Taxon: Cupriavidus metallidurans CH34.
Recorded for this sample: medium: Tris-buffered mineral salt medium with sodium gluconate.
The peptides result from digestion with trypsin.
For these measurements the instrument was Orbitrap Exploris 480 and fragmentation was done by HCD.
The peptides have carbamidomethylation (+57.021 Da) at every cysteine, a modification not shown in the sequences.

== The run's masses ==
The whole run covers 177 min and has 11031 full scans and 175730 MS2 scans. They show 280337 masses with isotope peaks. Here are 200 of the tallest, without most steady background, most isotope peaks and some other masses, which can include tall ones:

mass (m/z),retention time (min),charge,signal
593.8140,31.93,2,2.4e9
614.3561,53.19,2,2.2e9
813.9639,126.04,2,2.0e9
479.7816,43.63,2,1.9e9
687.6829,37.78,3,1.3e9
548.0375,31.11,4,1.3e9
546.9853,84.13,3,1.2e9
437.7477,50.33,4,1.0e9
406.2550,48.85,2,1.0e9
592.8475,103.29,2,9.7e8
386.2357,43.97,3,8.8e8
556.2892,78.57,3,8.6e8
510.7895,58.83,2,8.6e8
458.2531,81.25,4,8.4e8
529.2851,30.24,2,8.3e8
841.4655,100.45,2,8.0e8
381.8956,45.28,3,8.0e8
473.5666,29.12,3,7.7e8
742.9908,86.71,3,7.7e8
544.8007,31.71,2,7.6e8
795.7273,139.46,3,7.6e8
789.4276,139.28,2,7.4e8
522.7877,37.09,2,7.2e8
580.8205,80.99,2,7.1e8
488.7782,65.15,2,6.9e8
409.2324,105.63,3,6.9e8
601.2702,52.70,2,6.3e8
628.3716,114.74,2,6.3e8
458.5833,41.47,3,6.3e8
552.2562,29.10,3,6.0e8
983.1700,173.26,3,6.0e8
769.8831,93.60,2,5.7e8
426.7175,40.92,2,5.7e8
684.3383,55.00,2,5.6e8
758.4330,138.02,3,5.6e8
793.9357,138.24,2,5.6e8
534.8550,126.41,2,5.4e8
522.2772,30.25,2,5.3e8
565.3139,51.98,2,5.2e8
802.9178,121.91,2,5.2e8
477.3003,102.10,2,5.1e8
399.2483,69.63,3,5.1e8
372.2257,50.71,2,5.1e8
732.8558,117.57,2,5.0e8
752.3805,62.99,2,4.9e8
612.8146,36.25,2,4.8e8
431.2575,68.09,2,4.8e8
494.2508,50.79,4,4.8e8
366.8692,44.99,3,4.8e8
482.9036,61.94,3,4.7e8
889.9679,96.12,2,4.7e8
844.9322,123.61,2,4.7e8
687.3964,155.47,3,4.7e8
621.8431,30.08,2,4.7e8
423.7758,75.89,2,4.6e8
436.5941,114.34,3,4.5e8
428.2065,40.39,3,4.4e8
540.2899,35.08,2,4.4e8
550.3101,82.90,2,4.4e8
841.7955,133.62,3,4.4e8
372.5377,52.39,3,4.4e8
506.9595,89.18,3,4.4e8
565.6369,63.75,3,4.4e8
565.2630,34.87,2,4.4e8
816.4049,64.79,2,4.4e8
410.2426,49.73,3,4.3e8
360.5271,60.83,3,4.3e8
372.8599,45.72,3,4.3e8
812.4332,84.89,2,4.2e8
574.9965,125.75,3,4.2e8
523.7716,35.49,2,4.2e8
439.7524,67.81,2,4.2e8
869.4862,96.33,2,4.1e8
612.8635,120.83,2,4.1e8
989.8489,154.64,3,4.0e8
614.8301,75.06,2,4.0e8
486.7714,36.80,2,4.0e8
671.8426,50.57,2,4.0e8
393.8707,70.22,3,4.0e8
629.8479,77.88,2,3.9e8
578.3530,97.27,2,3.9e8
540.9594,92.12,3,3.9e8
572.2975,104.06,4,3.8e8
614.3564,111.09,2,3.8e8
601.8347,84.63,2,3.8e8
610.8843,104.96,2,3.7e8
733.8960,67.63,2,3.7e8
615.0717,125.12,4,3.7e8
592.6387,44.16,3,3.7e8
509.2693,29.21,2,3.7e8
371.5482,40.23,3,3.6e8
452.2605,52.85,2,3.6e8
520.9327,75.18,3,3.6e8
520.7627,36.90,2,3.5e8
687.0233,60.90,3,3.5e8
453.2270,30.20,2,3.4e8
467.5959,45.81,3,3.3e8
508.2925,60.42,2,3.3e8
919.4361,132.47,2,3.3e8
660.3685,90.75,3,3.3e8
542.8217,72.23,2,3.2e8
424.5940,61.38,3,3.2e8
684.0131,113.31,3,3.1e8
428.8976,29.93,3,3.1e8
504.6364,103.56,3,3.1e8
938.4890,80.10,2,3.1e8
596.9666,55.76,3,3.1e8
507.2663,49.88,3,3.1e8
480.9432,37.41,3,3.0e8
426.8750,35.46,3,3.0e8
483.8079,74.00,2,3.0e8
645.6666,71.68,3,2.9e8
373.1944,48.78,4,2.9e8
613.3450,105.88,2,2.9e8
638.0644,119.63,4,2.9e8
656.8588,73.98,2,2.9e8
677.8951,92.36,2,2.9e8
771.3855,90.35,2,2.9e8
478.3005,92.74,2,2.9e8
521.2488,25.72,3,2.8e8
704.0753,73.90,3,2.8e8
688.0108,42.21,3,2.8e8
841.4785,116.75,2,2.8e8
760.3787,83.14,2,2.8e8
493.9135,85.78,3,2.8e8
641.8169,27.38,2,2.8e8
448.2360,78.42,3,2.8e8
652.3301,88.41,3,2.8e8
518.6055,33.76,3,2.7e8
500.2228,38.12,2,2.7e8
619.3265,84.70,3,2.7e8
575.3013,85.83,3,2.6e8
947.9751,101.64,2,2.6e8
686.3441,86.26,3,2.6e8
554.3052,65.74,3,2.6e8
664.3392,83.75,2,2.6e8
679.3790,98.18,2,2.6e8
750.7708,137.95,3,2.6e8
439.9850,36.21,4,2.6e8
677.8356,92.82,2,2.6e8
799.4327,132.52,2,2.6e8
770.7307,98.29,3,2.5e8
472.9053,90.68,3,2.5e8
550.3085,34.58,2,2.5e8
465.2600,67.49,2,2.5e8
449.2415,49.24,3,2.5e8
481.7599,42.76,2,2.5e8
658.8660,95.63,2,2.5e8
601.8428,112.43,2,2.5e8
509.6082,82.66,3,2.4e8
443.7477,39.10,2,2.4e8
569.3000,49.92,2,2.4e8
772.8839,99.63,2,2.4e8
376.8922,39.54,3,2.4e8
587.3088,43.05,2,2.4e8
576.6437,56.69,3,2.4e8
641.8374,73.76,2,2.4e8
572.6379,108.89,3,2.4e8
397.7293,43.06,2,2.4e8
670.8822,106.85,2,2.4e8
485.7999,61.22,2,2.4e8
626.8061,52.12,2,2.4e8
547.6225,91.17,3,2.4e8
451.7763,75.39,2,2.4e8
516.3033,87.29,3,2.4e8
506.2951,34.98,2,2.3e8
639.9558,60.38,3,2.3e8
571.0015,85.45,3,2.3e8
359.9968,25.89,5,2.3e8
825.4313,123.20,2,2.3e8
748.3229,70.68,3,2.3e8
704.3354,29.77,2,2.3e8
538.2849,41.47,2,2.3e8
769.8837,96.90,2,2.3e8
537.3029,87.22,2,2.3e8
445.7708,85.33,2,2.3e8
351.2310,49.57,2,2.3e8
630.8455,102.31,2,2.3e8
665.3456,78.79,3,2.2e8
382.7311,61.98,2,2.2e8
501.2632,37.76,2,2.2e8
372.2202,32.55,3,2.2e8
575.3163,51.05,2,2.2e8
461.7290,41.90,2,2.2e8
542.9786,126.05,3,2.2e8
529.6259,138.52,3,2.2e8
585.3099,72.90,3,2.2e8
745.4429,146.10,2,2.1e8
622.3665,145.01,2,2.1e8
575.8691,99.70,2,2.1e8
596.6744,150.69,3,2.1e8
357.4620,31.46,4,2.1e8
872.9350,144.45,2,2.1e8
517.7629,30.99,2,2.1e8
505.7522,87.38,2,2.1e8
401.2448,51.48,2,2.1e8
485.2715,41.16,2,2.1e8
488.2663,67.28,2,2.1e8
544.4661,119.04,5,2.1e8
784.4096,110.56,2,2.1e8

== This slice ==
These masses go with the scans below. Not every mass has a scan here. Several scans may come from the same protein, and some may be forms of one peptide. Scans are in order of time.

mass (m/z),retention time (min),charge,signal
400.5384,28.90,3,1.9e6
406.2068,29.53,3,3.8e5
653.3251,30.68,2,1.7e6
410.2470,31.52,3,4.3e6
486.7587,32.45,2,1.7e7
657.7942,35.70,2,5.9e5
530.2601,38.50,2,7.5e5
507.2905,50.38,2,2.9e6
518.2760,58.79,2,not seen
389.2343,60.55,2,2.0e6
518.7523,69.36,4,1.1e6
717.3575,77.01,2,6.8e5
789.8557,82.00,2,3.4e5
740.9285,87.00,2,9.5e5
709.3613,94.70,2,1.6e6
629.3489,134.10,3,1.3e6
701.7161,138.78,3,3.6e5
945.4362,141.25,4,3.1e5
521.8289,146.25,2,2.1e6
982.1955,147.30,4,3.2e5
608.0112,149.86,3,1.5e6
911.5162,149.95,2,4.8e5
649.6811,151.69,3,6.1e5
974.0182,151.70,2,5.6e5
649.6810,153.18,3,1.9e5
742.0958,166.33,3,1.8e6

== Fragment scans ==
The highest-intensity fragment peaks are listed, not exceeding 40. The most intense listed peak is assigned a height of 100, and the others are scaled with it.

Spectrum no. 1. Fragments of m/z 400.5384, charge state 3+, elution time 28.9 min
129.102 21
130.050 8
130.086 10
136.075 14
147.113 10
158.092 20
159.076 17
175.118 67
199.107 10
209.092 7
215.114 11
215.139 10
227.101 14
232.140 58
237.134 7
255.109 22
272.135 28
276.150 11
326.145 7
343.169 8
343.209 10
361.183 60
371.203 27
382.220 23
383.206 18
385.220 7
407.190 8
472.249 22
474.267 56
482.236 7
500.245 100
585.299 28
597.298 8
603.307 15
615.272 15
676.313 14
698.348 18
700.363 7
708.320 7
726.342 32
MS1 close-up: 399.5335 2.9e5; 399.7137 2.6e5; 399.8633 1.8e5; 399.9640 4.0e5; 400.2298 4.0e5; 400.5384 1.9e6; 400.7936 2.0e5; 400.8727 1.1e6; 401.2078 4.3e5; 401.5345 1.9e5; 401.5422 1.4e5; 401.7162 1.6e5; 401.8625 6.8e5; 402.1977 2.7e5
Peaks accounted for:
- 158.092: y1-NH3
- 175.118: y1
- 199.107: int EP-CO
- 209.092: int EP-H2O
- 215.114: y2-NH3
- 227.101: int EP
- 232.140: y2
- 255.109: b2-NH3
- 272.135: b2
- 343.169: y3-H2O
- 343.209: a3
- 361.183: y3
- 371.203: b3
- 385.220: int RVE
- 472.249: a4
- 474.267: y4
- 482.236: b4-H2O
- 500.245: b4
- 585.299: y5-H2O
- 597.298: b5
- 603.307: y5
- 698.348: a6
- 700.363: y6
- 726.342: b6
Interpretation: DRVEPELEGR (99%)

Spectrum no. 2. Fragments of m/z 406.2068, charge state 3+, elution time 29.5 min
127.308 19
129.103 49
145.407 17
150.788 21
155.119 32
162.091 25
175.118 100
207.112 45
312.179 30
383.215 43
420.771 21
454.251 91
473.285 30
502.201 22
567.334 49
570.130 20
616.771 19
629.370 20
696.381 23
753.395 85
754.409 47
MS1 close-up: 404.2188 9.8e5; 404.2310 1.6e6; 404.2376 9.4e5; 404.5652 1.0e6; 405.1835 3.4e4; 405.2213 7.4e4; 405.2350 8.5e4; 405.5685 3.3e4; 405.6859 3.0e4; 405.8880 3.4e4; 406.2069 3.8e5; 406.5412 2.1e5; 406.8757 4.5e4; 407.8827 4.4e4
Peaks accounted for:
- 175.118: y1
- 207.112: a2
- 312.179: y2
- 383.215: y3
- 454.251: y4
- 567.334: y5
- 696.381: y6
- 753.395: y7
Interpretation: FSTQGELAAHR (99%)

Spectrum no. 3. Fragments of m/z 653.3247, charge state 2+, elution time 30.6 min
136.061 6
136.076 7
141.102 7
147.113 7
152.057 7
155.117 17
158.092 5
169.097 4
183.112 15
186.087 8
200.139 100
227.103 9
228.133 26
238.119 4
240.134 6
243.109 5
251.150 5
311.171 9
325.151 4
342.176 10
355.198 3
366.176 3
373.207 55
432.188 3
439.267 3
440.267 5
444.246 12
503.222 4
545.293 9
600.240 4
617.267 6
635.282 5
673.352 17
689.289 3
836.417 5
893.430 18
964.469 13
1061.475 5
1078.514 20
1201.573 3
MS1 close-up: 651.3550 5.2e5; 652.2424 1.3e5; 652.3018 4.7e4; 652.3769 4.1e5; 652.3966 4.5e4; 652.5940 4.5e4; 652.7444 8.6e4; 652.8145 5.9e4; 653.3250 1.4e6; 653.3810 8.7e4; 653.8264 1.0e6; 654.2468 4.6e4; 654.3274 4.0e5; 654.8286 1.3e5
Peaks accounted for:
- 136.076: imm. Y
- 141.102: int AP-CO
- 147.113: y1
- 158.092: int NA-CO
- 169.097: int AP
- 186.087: int NA
- 200.139: a2
- 227.103: int PE
- 228.133: b2
- 243.109: int NAG
- 325.151: b3-NH3
- 342.176: b3
- 355.198: y3-H2O
- 373.207: y3
- 444.246: y4
- 545.293: y5
- 673.352: y7
- 836.417: y8
- 893.430: y9
- 964.469: y10
- 1061.475: y11-NH3
- 1078.514: y11
Interpretation: NINAGYGATAPEK (99%)

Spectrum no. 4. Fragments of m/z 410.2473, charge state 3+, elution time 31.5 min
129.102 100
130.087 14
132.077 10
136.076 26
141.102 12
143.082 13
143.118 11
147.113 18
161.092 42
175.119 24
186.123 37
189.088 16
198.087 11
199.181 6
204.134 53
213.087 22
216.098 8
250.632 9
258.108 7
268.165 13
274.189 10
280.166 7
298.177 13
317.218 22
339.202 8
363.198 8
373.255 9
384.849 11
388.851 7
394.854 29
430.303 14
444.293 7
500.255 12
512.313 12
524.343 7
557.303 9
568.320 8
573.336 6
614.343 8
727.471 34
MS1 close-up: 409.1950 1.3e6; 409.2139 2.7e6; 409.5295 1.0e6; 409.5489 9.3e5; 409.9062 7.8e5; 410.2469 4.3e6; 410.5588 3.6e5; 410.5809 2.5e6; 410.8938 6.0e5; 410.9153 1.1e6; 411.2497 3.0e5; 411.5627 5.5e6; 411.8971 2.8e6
Peaks accounted for:
- 129.102: y1-H2O
- 130.087: y1-NH3
- 147.113: y1
- 161.092: a2
- 186.123: y2-H2O
- 189.088: b2
- 204.134: y2
- 280.166: int PTV-H2O
- 298.177: int PTV
- 317.218: y3
- 430.303: y4
- 512.313: y10-NH3++
- 524.343: int PTVLI
- 727.471: y7
Interpretation: TSQGKPTVLIGK (99%)

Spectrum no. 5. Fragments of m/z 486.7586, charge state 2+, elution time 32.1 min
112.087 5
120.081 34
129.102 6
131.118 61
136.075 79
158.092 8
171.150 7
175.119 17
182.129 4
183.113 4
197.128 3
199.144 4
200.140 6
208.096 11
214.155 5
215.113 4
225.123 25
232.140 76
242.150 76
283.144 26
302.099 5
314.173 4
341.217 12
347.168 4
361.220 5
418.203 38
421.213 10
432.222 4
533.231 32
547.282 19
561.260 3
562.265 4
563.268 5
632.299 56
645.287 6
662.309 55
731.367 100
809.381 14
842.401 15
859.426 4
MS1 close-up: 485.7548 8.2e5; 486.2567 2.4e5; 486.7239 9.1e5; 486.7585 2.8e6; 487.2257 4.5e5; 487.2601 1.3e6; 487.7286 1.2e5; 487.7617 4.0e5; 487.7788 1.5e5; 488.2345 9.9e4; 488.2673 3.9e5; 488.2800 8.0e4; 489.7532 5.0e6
Peaks accounted for:
- 112.087: imm. R-NH3
- 158.092: y1-NH3
- 171.150: int VV-CO
- 175.119: y1
- 199.144: int VV
- 214.155: a2
- 215.113: y2-NH3
- 225.123: b2-NH3
- 232.140: y2
- 242.150: b2
- 302.099: int DAD
- 314.173: int VVD
- 341.217: b3
- 347.168: y3
- 418.203: y4
- 421.213: y8-H2O++
- 533.231: y5
- 632.299: y6
- 731.367: y7
- 842.401: y8-NH3
- 859.426: y8
Interpretation: LQVVDADGR (99%)

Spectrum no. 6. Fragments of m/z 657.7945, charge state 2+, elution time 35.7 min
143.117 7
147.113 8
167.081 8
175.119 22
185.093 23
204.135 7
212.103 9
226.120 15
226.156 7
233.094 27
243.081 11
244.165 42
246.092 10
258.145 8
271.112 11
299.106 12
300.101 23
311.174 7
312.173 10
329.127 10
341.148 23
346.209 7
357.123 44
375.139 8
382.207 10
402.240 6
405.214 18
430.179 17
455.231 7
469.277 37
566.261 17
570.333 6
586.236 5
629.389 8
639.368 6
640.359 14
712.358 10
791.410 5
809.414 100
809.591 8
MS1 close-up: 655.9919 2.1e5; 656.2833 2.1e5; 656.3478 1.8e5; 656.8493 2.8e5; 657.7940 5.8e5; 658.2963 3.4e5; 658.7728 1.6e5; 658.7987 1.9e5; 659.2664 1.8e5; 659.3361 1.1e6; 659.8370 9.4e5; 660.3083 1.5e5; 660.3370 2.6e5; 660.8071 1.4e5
Peaks accounted for:
- 147.113: y1
- 212.103: int PGG
- 226.120: int PQ
- 226.156: y2-H2O
- 233.094: a2
- 243.081: b2-H2O
- 244.165: y2
- 246.092: int MGG
- 300.101: b3-H2O
- 341.148: int PGGE
- 357.123: b4-H2O
- 375.139: b4
- 405.214: y8++
- 469.277: y4
- 566.261: int PGGEPQ
- 712.358: y7
- 791.410: y8-H2O
- 809.414: y8
Interpretation: EMGGMPGGEPQPK (99%)

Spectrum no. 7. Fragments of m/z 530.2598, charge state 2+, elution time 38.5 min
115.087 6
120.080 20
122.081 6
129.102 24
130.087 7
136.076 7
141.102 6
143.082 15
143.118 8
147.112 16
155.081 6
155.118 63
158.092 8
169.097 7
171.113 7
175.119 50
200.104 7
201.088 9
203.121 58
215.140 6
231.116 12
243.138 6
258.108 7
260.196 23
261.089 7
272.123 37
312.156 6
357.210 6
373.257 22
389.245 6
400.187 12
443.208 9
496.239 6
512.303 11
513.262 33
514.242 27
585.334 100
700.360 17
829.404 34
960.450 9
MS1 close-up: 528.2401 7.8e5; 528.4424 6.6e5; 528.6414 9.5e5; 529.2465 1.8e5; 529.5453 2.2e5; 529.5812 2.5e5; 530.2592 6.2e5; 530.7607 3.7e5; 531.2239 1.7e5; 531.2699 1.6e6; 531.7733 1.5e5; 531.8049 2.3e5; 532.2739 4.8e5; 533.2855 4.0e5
Peaks accounted for:
- 158.092: y1-NH3
- 175.119: y1
- 203.121: a2
- 231.116: b2
- 261.089: int ME
- 312.156: int PDV
- 373.257: y3
- 585.334: y5
- 700.360: y6
- 829.404: y7
- 960.450: y8
Interpretation: VMEDPDVVR (99%)

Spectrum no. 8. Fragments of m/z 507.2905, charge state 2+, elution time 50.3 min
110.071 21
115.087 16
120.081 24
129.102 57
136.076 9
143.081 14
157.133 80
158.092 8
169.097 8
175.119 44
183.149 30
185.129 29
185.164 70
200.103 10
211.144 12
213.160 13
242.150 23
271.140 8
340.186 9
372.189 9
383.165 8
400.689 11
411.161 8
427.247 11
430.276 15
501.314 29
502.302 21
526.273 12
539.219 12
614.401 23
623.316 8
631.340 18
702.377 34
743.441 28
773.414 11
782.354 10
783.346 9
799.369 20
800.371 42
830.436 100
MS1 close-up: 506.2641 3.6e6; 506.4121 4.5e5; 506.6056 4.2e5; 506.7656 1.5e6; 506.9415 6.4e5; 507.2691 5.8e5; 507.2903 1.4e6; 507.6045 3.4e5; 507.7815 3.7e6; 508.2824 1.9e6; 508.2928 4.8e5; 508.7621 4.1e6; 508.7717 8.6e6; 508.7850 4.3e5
Peaks accounted for:
- 115.087: a2
- 143.081: b2
- 158.092: y1-NH3
- 175.119: y1
- 271.140: b3
- 427.247: y8-H2O++
- 430.276: y4
- 501.314: y5
- 614.401: y6
- 743.441: y7
Interpretation: AAQELAAALR (99%)
Further peaks fit a co-eluting peptide: ALGAAEVIDR, 2+, precursor 507.78. Ions: b2 185.129, b3 242.150, y5 631.340, y6 702.377, y7 773.414, y8 830.436

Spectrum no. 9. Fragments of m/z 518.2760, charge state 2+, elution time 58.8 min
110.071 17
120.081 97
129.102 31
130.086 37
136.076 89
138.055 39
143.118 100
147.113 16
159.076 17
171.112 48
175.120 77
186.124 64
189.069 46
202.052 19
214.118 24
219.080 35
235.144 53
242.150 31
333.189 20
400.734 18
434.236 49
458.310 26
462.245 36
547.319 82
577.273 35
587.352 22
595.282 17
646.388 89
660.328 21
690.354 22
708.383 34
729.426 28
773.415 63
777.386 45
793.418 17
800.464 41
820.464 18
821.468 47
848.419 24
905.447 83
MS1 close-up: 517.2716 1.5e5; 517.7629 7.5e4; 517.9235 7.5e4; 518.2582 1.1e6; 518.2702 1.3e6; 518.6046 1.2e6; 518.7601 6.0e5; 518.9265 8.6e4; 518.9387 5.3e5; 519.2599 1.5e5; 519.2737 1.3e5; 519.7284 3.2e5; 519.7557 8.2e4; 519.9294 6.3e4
Peaks accounted for:
- 136.076: imm. Y
- 175.120: y1
- 235.144: a2
- 660.328: y5
- 773.415: y6
Interpretation: YVLEELNR (65%) or another sequence or form (35%)
Further peaks fit a co-eluting peptide: MGASIDWTR, 2+, precursor 518.75. Ions: b2 189.069, y3 462.245, y4 577.273, y5 690.354, y6 777.386, y8 905.447

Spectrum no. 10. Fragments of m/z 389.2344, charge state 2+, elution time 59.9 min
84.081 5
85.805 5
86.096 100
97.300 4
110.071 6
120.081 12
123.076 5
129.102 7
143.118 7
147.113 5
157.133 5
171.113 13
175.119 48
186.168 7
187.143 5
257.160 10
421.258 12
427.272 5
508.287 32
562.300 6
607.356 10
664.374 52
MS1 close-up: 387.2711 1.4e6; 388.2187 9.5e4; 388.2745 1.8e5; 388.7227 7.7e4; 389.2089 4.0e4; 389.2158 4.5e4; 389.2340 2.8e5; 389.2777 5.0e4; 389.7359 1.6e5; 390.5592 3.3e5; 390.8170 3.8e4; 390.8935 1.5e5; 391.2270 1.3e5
Peaks accounted for:
- 86.096: imm. L/I
- 120.081: imm. F
- 143.118: a2
- 171.113: b2
- 175.119: y1
- 257.160: y2-NH3
- 421.258: y3
- 508.287: y4
- 607.356: y5
- 664.374: y6
Interpretation: LGVSFVR (90%)

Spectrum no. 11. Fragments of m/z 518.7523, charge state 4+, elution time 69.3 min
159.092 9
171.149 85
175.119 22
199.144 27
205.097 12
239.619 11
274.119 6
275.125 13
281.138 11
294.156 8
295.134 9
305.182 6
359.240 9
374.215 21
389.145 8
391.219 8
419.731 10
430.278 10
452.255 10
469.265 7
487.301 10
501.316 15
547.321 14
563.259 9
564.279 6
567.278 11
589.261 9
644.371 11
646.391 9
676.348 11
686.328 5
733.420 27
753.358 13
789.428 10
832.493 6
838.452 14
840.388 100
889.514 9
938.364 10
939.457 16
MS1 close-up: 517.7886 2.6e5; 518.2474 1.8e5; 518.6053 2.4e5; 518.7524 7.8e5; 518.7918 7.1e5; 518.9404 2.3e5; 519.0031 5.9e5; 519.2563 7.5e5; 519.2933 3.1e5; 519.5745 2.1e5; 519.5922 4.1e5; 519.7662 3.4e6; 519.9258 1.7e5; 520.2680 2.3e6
Peaks accounted for:
- 159.092: imm. W
- 175.119: y1
- 275.125: b2
- 295.134: b4++
- 563.259: y4
- 564.279: y10++
- 589.261: b4
- 676.348: y5
- 789.428: y6
Interpretation: HHWQLGGEGSGHLLCLDR (90%)
Further peaks fit a co-eluting peptide: FGVSVSTIAR, 2+, precursor 518.79. Ions: b2 205.097, y3 359.240, y5 547.321, y6 646.391, y7 733.420, y8 832.493, y9 889.514

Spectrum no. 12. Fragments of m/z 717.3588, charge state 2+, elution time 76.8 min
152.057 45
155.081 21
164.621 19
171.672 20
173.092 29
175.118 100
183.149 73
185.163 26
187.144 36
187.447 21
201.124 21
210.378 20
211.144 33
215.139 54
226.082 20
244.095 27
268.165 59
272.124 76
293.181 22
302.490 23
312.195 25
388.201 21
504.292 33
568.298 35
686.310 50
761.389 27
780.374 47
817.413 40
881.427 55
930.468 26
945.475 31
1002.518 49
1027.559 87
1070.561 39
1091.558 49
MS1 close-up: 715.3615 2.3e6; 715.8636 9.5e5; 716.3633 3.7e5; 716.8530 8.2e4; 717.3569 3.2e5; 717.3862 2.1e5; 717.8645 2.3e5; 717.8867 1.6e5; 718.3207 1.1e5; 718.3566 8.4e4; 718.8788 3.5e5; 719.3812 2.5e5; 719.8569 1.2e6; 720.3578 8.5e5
Peaks accounted for:
- 175.118: y1
- 244.095: int GDA
- 272.124: b3
- 312.195: int PIT
- 504.292: y4-CH4SO
- 568.298: y4
- 780.374: y6
- 881.427: y7
- 1027.559: y9-CH4SO
- 1091.558: y9
Interpretation: VGDAPITPDFVM(+15.99)R (99%)

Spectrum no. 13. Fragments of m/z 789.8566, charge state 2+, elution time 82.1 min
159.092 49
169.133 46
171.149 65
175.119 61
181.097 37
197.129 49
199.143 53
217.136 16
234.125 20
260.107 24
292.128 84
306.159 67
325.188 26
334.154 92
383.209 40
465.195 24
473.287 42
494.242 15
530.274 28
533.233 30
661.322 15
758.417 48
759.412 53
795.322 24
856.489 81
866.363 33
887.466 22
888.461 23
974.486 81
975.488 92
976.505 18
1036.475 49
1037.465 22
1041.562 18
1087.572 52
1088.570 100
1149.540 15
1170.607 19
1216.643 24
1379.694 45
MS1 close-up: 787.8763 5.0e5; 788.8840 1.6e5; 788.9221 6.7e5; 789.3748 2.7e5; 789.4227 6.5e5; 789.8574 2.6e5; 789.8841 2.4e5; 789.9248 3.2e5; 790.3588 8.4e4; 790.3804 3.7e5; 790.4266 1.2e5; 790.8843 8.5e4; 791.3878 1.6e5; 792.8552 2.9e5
Peaks accounted for:
- 175.119: y1
- 533.233: y5
- 795.322: y7
- 866.363: y8
- 1036.475: y10
- 1149.540: y11
Interpretation: AN(+0.98)GADLGLAFDGDADR (80%) or another sequence or form (20%)

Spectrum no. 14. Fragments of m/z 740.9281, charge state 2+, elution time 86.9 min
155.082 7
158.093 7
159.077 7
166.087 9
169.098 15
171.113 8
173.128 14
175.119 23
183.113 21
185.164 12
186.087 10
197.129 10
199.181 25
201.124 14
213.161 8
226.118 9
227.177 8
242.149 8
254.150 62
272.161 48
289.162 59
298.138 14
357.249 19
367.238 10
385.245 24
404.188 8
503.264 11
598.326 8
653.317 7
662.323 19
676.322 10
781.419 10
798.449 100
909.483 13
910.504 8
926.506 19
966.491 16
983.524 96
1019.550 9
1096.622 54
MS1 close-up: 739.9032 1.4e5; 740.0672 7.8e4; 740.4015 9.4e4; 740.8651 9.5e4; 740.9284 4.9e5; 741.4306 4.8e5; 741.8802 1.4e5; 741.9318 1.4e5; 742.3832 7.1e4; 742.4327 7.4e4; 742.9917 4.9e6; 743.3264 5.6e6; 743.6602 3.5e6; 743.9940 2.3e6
Peaks accounted for:
- 158.093: y1-NH3
- 159.077: int SA
- 171.113: int LG
- 173.128: a2
- 175.119: y1
- 183.113: b2-H2O
- 186.087: int GQ
- 197.129: int PV
- 199.181: int LL-CO
- 201.124: b2
- 226.118: int QP
- 227.177: int LL
- 254.150: b3-H2O
- 272.161: b3
- 289.162: y2
- 357.249: a4
- 367.238: b4-H2O
- 385.245: b4
- 404.188: y3
- 503.264: y4
- 781.419: y7-NH3
- 798.449: y7
- 909.483: y8-NH3
- 926.506: y8
- 966.491: y9-NH3
- 983.524: y9
- 1096.622: y10
Interpretation: LSALLGQPVVVDNR (99%)

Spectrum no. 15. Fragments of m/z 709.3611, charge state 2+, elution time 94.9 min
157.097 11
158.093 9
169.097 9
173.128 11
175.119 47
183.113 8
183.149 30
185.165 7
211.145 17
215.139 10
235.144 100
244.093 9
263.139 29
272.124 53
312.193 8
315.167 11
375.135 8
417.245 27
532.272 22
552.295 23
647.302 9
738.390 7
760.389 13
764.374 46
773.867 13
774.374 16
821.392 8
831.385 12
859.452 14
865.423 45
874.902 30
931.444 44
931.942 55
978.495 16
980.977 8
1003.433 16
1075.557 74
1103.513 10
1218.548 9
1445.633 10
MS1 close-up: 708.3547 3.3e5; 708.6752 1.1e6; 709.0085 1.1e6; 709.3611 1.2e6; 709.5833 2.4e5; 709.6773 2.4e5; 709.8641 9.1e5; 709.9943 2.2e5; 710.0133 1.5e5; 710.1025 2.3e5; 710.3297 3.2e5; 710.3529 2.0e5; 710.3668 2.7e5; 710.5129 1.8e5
Compared with scan 12, this peptide measures about 16.00 Da lighter. Recurring here: scan 12's b3 and y1. Moved by the same mass: that scan's y4 to 552.295, y6 to 764.374, y7 to 865.423, y9 to 1075.557.
Peaks accounted for:
- 157.097: b2
- 158.093: y1-NH3
- 175.119: y1
- 244.093: int GDA
- 272.124: b3
- 312.193: int PIT
- 552.295: y4
- 764.374: y6
- 865.423: y7
- 1075.557: y9
Interpretation: VGDAPITPDFVMR (99%)
Further peaks fit a co-eluting peptide: YVISDATRDEDVLDDLER, 3+, precursor 708.67. Ions: b2 263.139, y3 417.245, y4 532.272, y5 647.302, y7 859.452, y9 1103.513, y10 1218.548

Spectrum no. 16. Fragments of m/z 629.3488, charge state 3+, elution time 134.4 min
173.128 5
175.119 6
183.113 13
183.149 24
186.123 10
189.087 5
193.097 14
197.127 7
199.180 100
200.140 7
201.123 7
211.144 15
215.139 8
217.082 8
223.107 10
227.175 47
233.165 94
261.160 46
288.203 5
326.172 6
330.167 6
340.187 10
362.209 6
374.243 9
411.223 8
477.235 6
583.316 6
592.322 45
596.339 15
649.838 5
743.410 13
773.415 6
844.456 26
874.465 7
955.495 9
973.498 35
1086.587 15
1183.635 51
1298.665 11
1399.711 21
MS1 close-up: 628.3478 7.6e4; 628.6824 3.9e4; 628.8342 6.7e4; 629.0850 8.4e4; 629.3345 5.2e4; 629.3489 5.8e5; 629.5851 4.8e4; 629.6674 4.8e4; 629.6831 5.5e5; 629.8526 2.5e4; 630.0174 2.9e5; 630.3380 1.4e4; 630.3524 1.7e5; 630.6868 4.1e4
Peaks accounted for: none made
Interpretation: unidentified

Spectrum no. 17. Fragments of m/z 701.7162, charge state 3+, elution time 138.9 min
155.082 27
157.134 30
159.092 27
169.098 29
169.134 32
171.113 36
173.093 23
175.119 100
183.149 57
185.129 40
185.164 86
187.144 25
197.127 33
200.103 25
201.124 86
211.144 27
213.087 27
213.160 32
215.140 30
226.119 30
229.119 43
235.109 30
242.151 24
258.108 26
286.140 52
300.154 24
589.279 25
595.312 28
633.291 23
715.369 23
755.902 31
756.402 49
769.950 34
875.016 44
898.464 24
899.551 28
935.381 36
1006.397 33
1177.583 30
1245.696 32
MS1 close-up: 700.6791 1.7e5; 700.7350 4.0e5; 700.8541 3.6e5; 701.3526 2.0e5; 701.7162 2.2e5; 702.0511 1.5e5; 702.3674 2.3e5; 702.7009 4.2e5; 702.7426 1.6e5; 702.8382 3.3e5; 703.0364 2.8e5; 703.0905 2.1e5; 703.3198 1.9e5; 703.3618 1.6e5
Peaks accounted for:
- 175.119: y1
- 201.124: a2
- 229.119: b2
- 258.108: int EGA
- 286.140: b3
- 300.154: int AVE
- 899.551: y8
- 1245.696: y11
Interpretation: VEGAVGTLMTNMAVELALKR (55%) or another sequence or form (45%)

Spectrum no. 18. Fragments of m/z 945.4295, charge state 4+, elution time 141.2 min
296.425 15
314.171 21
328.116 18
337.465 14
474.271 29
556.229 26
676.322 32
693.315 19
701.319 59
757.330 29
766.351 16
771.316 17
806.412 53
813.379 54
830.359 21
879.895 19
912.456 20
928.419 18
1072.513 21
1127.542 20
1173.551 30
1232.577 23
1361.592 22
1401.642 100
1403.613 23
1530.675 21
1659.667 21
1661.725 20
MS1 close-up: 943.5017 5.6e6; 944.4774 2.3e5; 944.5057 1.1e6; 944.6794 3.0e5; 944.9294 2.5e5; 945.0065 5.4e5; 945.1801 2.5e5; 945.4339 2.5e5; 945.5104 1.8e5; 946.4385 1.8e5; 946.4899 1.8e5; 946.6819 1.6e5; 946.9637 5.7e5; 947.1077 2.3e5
Peaks accounted for:
- 314.171: int IEA
- 328.116: int PDD
- 474.271: y4
- 556.229: int PDDVE
- 676.322: y6
- 693.315: b7
- 701.319: y12++
- 757.330: y13-NH3++
- 806.412: b8
- 813.379: y7
- 830.359: y14++
- 879.895: y15++
- 912.456: y8
- 1173.551: y10
- 1232.577: b12
- 1401.642: y12
- 1530.675: y13
Interpretation: FSASGDKLPDDVESQIEAMVEEPMTCVHSDELGR (90%)

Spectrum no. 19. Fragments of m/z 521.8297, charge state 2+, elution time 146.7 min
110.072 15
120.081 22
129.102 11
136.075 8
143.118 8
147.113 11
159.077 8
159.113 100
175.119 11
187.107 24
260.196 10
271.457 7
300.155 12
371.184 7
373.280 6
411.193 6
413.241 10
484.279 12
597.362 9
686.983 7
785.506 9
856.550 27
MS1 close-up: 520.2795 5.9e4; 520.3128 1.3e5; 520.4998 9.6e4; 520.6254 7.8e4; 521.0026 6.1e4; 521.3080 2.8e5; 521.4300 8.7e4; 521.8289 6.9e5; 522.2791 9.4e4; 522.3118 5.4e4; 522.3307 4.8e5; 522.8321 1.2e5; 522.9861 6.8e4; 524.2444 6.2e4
Peaks accounted for:
- 129.102: y1-H2O
- 147.113: y1
- 159.113: a2
- 187.107: b2
- 260.196: y2
- 300.155: int ADL
- 373.280: y3
- 413.241: int ADLL
- 785.506: y7
- 856.550: y8
Interpretation: SVADLLALLK (90%)

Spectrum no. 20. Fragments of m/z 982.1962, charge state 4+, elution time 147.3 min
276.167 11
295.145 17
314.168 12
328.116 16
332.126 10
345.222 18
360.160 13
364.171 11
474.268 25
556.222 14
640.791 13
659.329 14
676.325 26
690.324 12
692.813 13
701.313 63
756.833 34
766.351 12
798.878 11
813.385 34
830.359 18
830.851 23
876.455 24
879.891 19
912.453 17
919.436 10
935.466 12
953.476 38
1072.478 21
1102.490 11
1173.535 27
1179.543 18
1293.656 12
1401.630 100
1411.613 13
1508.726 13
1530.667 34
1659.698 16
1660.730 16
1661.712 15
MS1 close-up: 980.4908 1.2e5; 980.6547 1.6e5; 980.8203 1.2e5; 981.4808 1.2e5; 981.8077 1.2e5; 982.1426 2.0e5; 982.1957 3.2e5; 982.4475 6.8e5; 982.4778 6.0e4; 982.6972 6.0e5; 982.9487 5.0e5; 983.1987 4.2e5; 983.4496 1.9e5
Relative to scan 18, the neutral mass is about 147.07 Da heavier. Recurring here: that scan's y7, y8, y10, y12, y12++, y13, y14++ and y15++. Moved by the same mass: that scan's b8 to 953.476 (b9 here).
Peaks accounted for:
- 295.145: b2
- 328.116: int PDD
- 332.126: int EAM
- 345.222: y3
- 360.160: int MVE
- 364.171: b3-H2O
- 474.268: y4
- 556.222: int PDDVE
- 640.791: b12++
- 676.325: y6
- 690.324: b13++
- 692.813: y12-NH3++
- 701.313: y12++
- 756.833: y13-H2O++
- 813.385: y7
- 830.359: y14++
- 879.891: y15++
- 912.453: y8
- 935.466: b9-H2O
- 953.476: b9
- 1072.478: y9
- 1173.535: y10
- 1401.630: y12
- 1530.667: y13
- 1659.698: y14
- 1660.730: b30-NH3++
Interpretation: FFSASGDKLPDDVESQIEAMVEEPMTCVHSDELGR (90%)

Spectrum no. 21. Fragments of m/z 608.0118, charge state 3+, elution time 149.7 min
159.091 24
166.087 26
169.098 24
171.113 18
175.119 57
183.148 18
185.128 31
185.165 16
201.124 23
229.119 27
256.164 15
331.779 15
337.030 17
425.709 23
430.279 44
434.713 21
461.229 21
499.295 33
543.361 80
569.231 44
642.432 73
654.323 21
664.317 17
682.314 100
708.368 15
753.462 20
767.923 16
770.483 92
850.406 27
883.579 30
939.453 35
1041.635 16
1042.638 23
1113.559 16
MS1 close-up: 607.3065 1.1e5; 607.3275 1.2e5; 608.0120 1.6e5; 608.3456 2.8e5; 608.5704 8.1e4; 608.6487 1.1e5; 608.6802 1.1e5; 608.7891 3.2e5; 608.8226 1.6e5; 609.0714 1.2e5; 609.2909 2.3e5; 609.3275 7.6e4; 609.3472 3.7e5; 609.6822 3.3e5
Peaks accounted for:
- 171.113: int GI
- 175.119: y1
- 185.128: int AL
- 256.164: int LAA
- 425.709: b9-H2O++
- 430.279: y4
- 434.713: b9++
- 461.229: b10-H2O++
- 543.361: y5
- 569.231: b6
- 642.432: y6
- 654.323: a7
- 664.317: b7-H2O
- 682.314: b7
- 753.462: y7-NH3
- 767.923: b16++
- 770.483: y7
- 850.406: b9-H2O
- 883.579: y8
- 939.453: b10
- 1041.635: y10
Interpretation: HTTGDGIVSALQVLAALR (99%)

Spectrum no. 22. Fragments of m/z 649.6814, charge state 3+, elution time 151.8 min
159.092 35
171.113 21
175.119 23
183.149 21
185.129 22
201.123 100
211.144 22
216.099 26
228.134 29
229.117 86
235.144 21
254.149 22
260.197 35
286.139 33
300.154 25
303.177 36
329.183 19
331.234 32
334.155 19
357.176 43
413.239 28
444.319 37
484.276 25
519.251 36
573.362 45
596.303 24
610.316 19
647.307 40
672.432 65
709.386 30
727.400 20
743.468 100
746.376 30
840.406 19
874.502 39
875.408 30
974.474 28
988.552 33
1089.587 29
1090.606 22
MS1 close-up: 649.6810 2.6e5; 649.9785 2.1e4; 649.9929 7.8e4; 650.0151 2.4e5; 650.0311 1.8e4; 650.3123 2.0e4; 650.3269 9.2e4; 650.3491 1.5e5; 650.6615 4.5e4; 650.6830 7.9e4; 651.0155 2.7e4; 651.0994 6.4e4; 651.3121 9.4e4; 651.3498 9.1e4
Peaks accounted for:
- 171.113: int AV
- 185.129: int LA
- 201.123: a2
- 216.099: int TN
- 228.134: int GAV
- 229.117: b2
- 260.197: y2
- 286.139: b3
- 300.154: int AVE
- 329.183: a4
- 331.234: y3
- 357.176: b4
- 413.239: int AVEL
- 444.319: y4
- 573.362: y5
- 596.303: b7-H2O
- 672.432: y6
- 709.386: b8-H2O
- 727.400: b8
- 743.468: y7
- 874.502: y8
- 988.552: y9
- 1089.587: y10
Interpretation: VEGAVGTLMTNMAVELALK (99%)

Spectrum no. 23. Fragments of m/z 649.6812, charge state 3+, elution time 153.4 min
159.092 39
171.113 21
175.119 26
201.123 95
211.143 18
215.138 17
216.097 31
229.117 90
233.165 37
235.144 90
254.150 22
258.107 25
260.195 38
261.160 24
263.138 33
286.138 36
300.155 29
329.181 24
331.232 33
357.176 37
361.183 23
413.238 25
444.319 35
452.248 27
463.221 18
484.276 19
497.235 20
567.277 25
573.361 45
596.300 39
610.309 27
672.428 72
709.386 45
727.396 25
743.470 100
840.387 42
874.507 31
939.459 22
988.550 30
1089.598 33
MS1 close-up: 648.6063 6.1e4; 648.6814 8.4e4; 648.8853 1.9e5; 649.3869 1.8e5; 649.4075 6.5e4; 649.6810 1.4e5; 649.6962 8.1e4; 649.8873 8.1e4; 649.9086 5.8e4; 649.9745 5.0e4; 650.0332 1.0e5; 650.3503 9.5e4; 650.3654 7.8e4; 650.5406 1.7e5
Same precursor as scan 22, but 2 min later. The peaks in common include scan 22's y3, y4, y5, y6, y7, y8, y9 and y10.
Peaks accounted for:
- 171.113: int AV
- 201.123: a2
- 215.138: int TL
- 216.097: int TN
- 229.117: b2
- 258.107: int EGA
- 260.195: y2
- 286.138: b3
- 300.155: int AVE
- 329.181: a4
- 331.232: y3
- 357.176: b4
- 413.238: int AVEL
- 444.319: y4
- 573.361: y5
- 596.300: b7-H2O
- 672.428: y6
- 709.386: b8-H2O
- 727.396: b8
- 743.470: y7
- 874.507: y8
- 988.550: y9
- 1089.598: y10
Interpretation: VEGAVGTLMTNMAVELALK (99%)

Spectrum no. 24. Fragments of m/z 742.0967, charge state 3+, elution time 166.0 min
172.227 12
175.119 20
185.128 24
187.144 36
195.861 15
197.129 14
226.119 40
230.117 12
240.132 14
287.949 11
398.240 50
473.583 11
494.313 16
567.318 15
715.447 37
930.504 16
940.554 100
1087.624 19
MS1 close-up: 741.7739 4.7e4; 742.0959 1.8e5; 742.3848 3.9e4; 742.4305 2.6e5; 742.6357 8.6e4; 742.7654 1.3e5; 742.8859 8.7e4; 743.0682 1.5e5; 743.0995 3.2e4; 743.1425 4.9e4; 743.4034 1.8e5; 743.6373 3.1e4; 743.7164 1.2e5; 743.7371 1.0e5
Peaks accounted for:
- 175.119: y1
- 187.144: a2
- 197.129: b2-H2O
- 226.119: int PQ
- 715.447: y6
- 940.554: y8
- 1087.624: y9
Interpretation: TLPQLLDGVSLFPQTLINVR (60%) or another sequence or form (40%)

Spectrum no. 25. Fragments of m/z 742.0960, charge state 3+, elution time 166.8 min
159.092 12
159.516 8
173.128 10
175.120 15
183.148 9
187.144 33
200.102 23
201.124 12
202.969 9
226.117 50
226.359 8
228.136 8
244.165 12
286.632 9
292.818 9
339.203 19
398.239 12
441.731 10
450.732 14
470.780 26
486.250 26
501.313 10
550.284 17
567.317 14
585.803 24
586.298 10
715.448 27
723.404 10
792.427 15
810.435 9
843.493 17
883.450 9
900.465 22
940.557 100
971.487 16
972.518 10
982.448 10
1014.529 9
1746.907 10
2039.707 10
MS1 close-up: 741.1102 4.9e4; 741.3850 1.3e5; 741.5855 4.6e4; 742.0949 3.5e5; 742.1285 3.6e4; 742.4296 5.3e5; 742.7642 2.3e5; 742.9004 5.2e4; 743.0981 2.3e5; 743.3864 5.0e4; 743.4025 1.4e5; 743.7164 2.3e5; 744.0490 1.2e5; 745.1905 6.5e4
Peaks accounted for:
- 175.120: y1
- 187.144: a2
- 339.203: int LPQ
- 470.780: y8++
- 501.313: y4
- 567.317: int PQLLD
- 715.448: y6
- 843.493: y7
- 940.557: y8
Interpretation: TLPQLLDGVSLFPQTLINVR (90%)

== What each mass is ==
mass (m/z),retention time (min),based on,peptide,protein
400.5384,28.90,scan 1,DRVEPELEGR,glmM
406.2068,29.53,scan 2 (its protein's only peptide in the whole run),FSTQGELAAHR,ccoP (rests on one peptide)
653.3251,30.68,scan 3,NINAGYGATAPEK,glmM
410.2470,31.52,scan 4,TSQGKPTVLIGK,glmM
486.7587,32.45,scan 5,LQVVDADGR,glmM
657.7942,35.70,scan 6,EMGGMPGGEPQPK,bugT
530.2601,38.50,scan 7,VMEDPDVVR,bugT
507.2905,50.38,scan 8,AAQELAAALR,glmM
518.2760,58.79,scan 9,YVLEELNR (uncertain),"glmM, if the peptide is right"
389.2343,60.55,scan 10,LGVSFVR,glmM
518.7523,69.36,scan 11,HHWQLGGEGSGHLLCLDR,glmM
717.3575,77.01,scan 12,VGDAPITPDFVM(+15.99)R,glmM
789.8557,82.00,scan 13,AN(+0.98)GADLGLAFDGDADR (uncertain),"glmM, if the peptide is right"
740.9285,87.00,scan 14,LSALLGQPVVVDNR,bugT
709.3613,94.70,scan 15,VGDAPITPDFVMR,glmM
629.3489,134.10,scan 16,unknown,-
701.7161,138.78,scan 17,VEGAVGTLMTNMAVELALKR (uncertain),"glmM, if the peptide is right"
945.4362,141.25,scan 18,FSASGDKLPDDVESQIEAMVEEPMTCVHSDELGR,glmM
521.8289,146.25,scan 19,SVADLLALLK,bugT
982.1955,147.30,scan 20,FFSASGDKLPDDVESQIEAMVEEPMTCVHSDELGR,glmM
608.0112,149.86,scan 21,HTTGDGIVSALQVLAALR,glmM
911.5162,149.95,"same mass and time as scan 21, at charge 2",HTTGDGIVSALQVLAALR,glmM
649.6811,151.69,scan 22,VEGAVGTLMTNMAVELALK,glmM
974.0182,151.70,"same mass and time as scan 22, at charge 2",VEGAVGTLMTNMAVELALK,glmM
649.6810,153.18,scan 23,VEGAVGTLMTNMAVELALK,glmM
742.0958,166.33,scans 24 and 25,TLPQLLDGVSLFPQTLINVR,glmM

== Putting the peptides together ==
- Scans 1, 3, 4, 5, 8, 10, 11, 12, 15, 18, 20, 21, 22, 23 and 25: 13 peptides of Phosphoglucosamine mutase (glmM, Q1LLB1). These scans cover residues 15-27, 42-53, 117-151, 216-228, 251-259, 281-299, 301-307, 322-357, 362-381, 399-408 and 437-446 of its 447 residues. Scans 9, 13, 17 and 24 may belong here too.
- Scans 6, 7, 14 and 19: 4 peptides of Extra-cytoplasmic solute receptor (Bug) (bugT, Q1LCW4). These scans cover residues 61-74, 144-153, 281-289 and 293-305 of its 329 residues.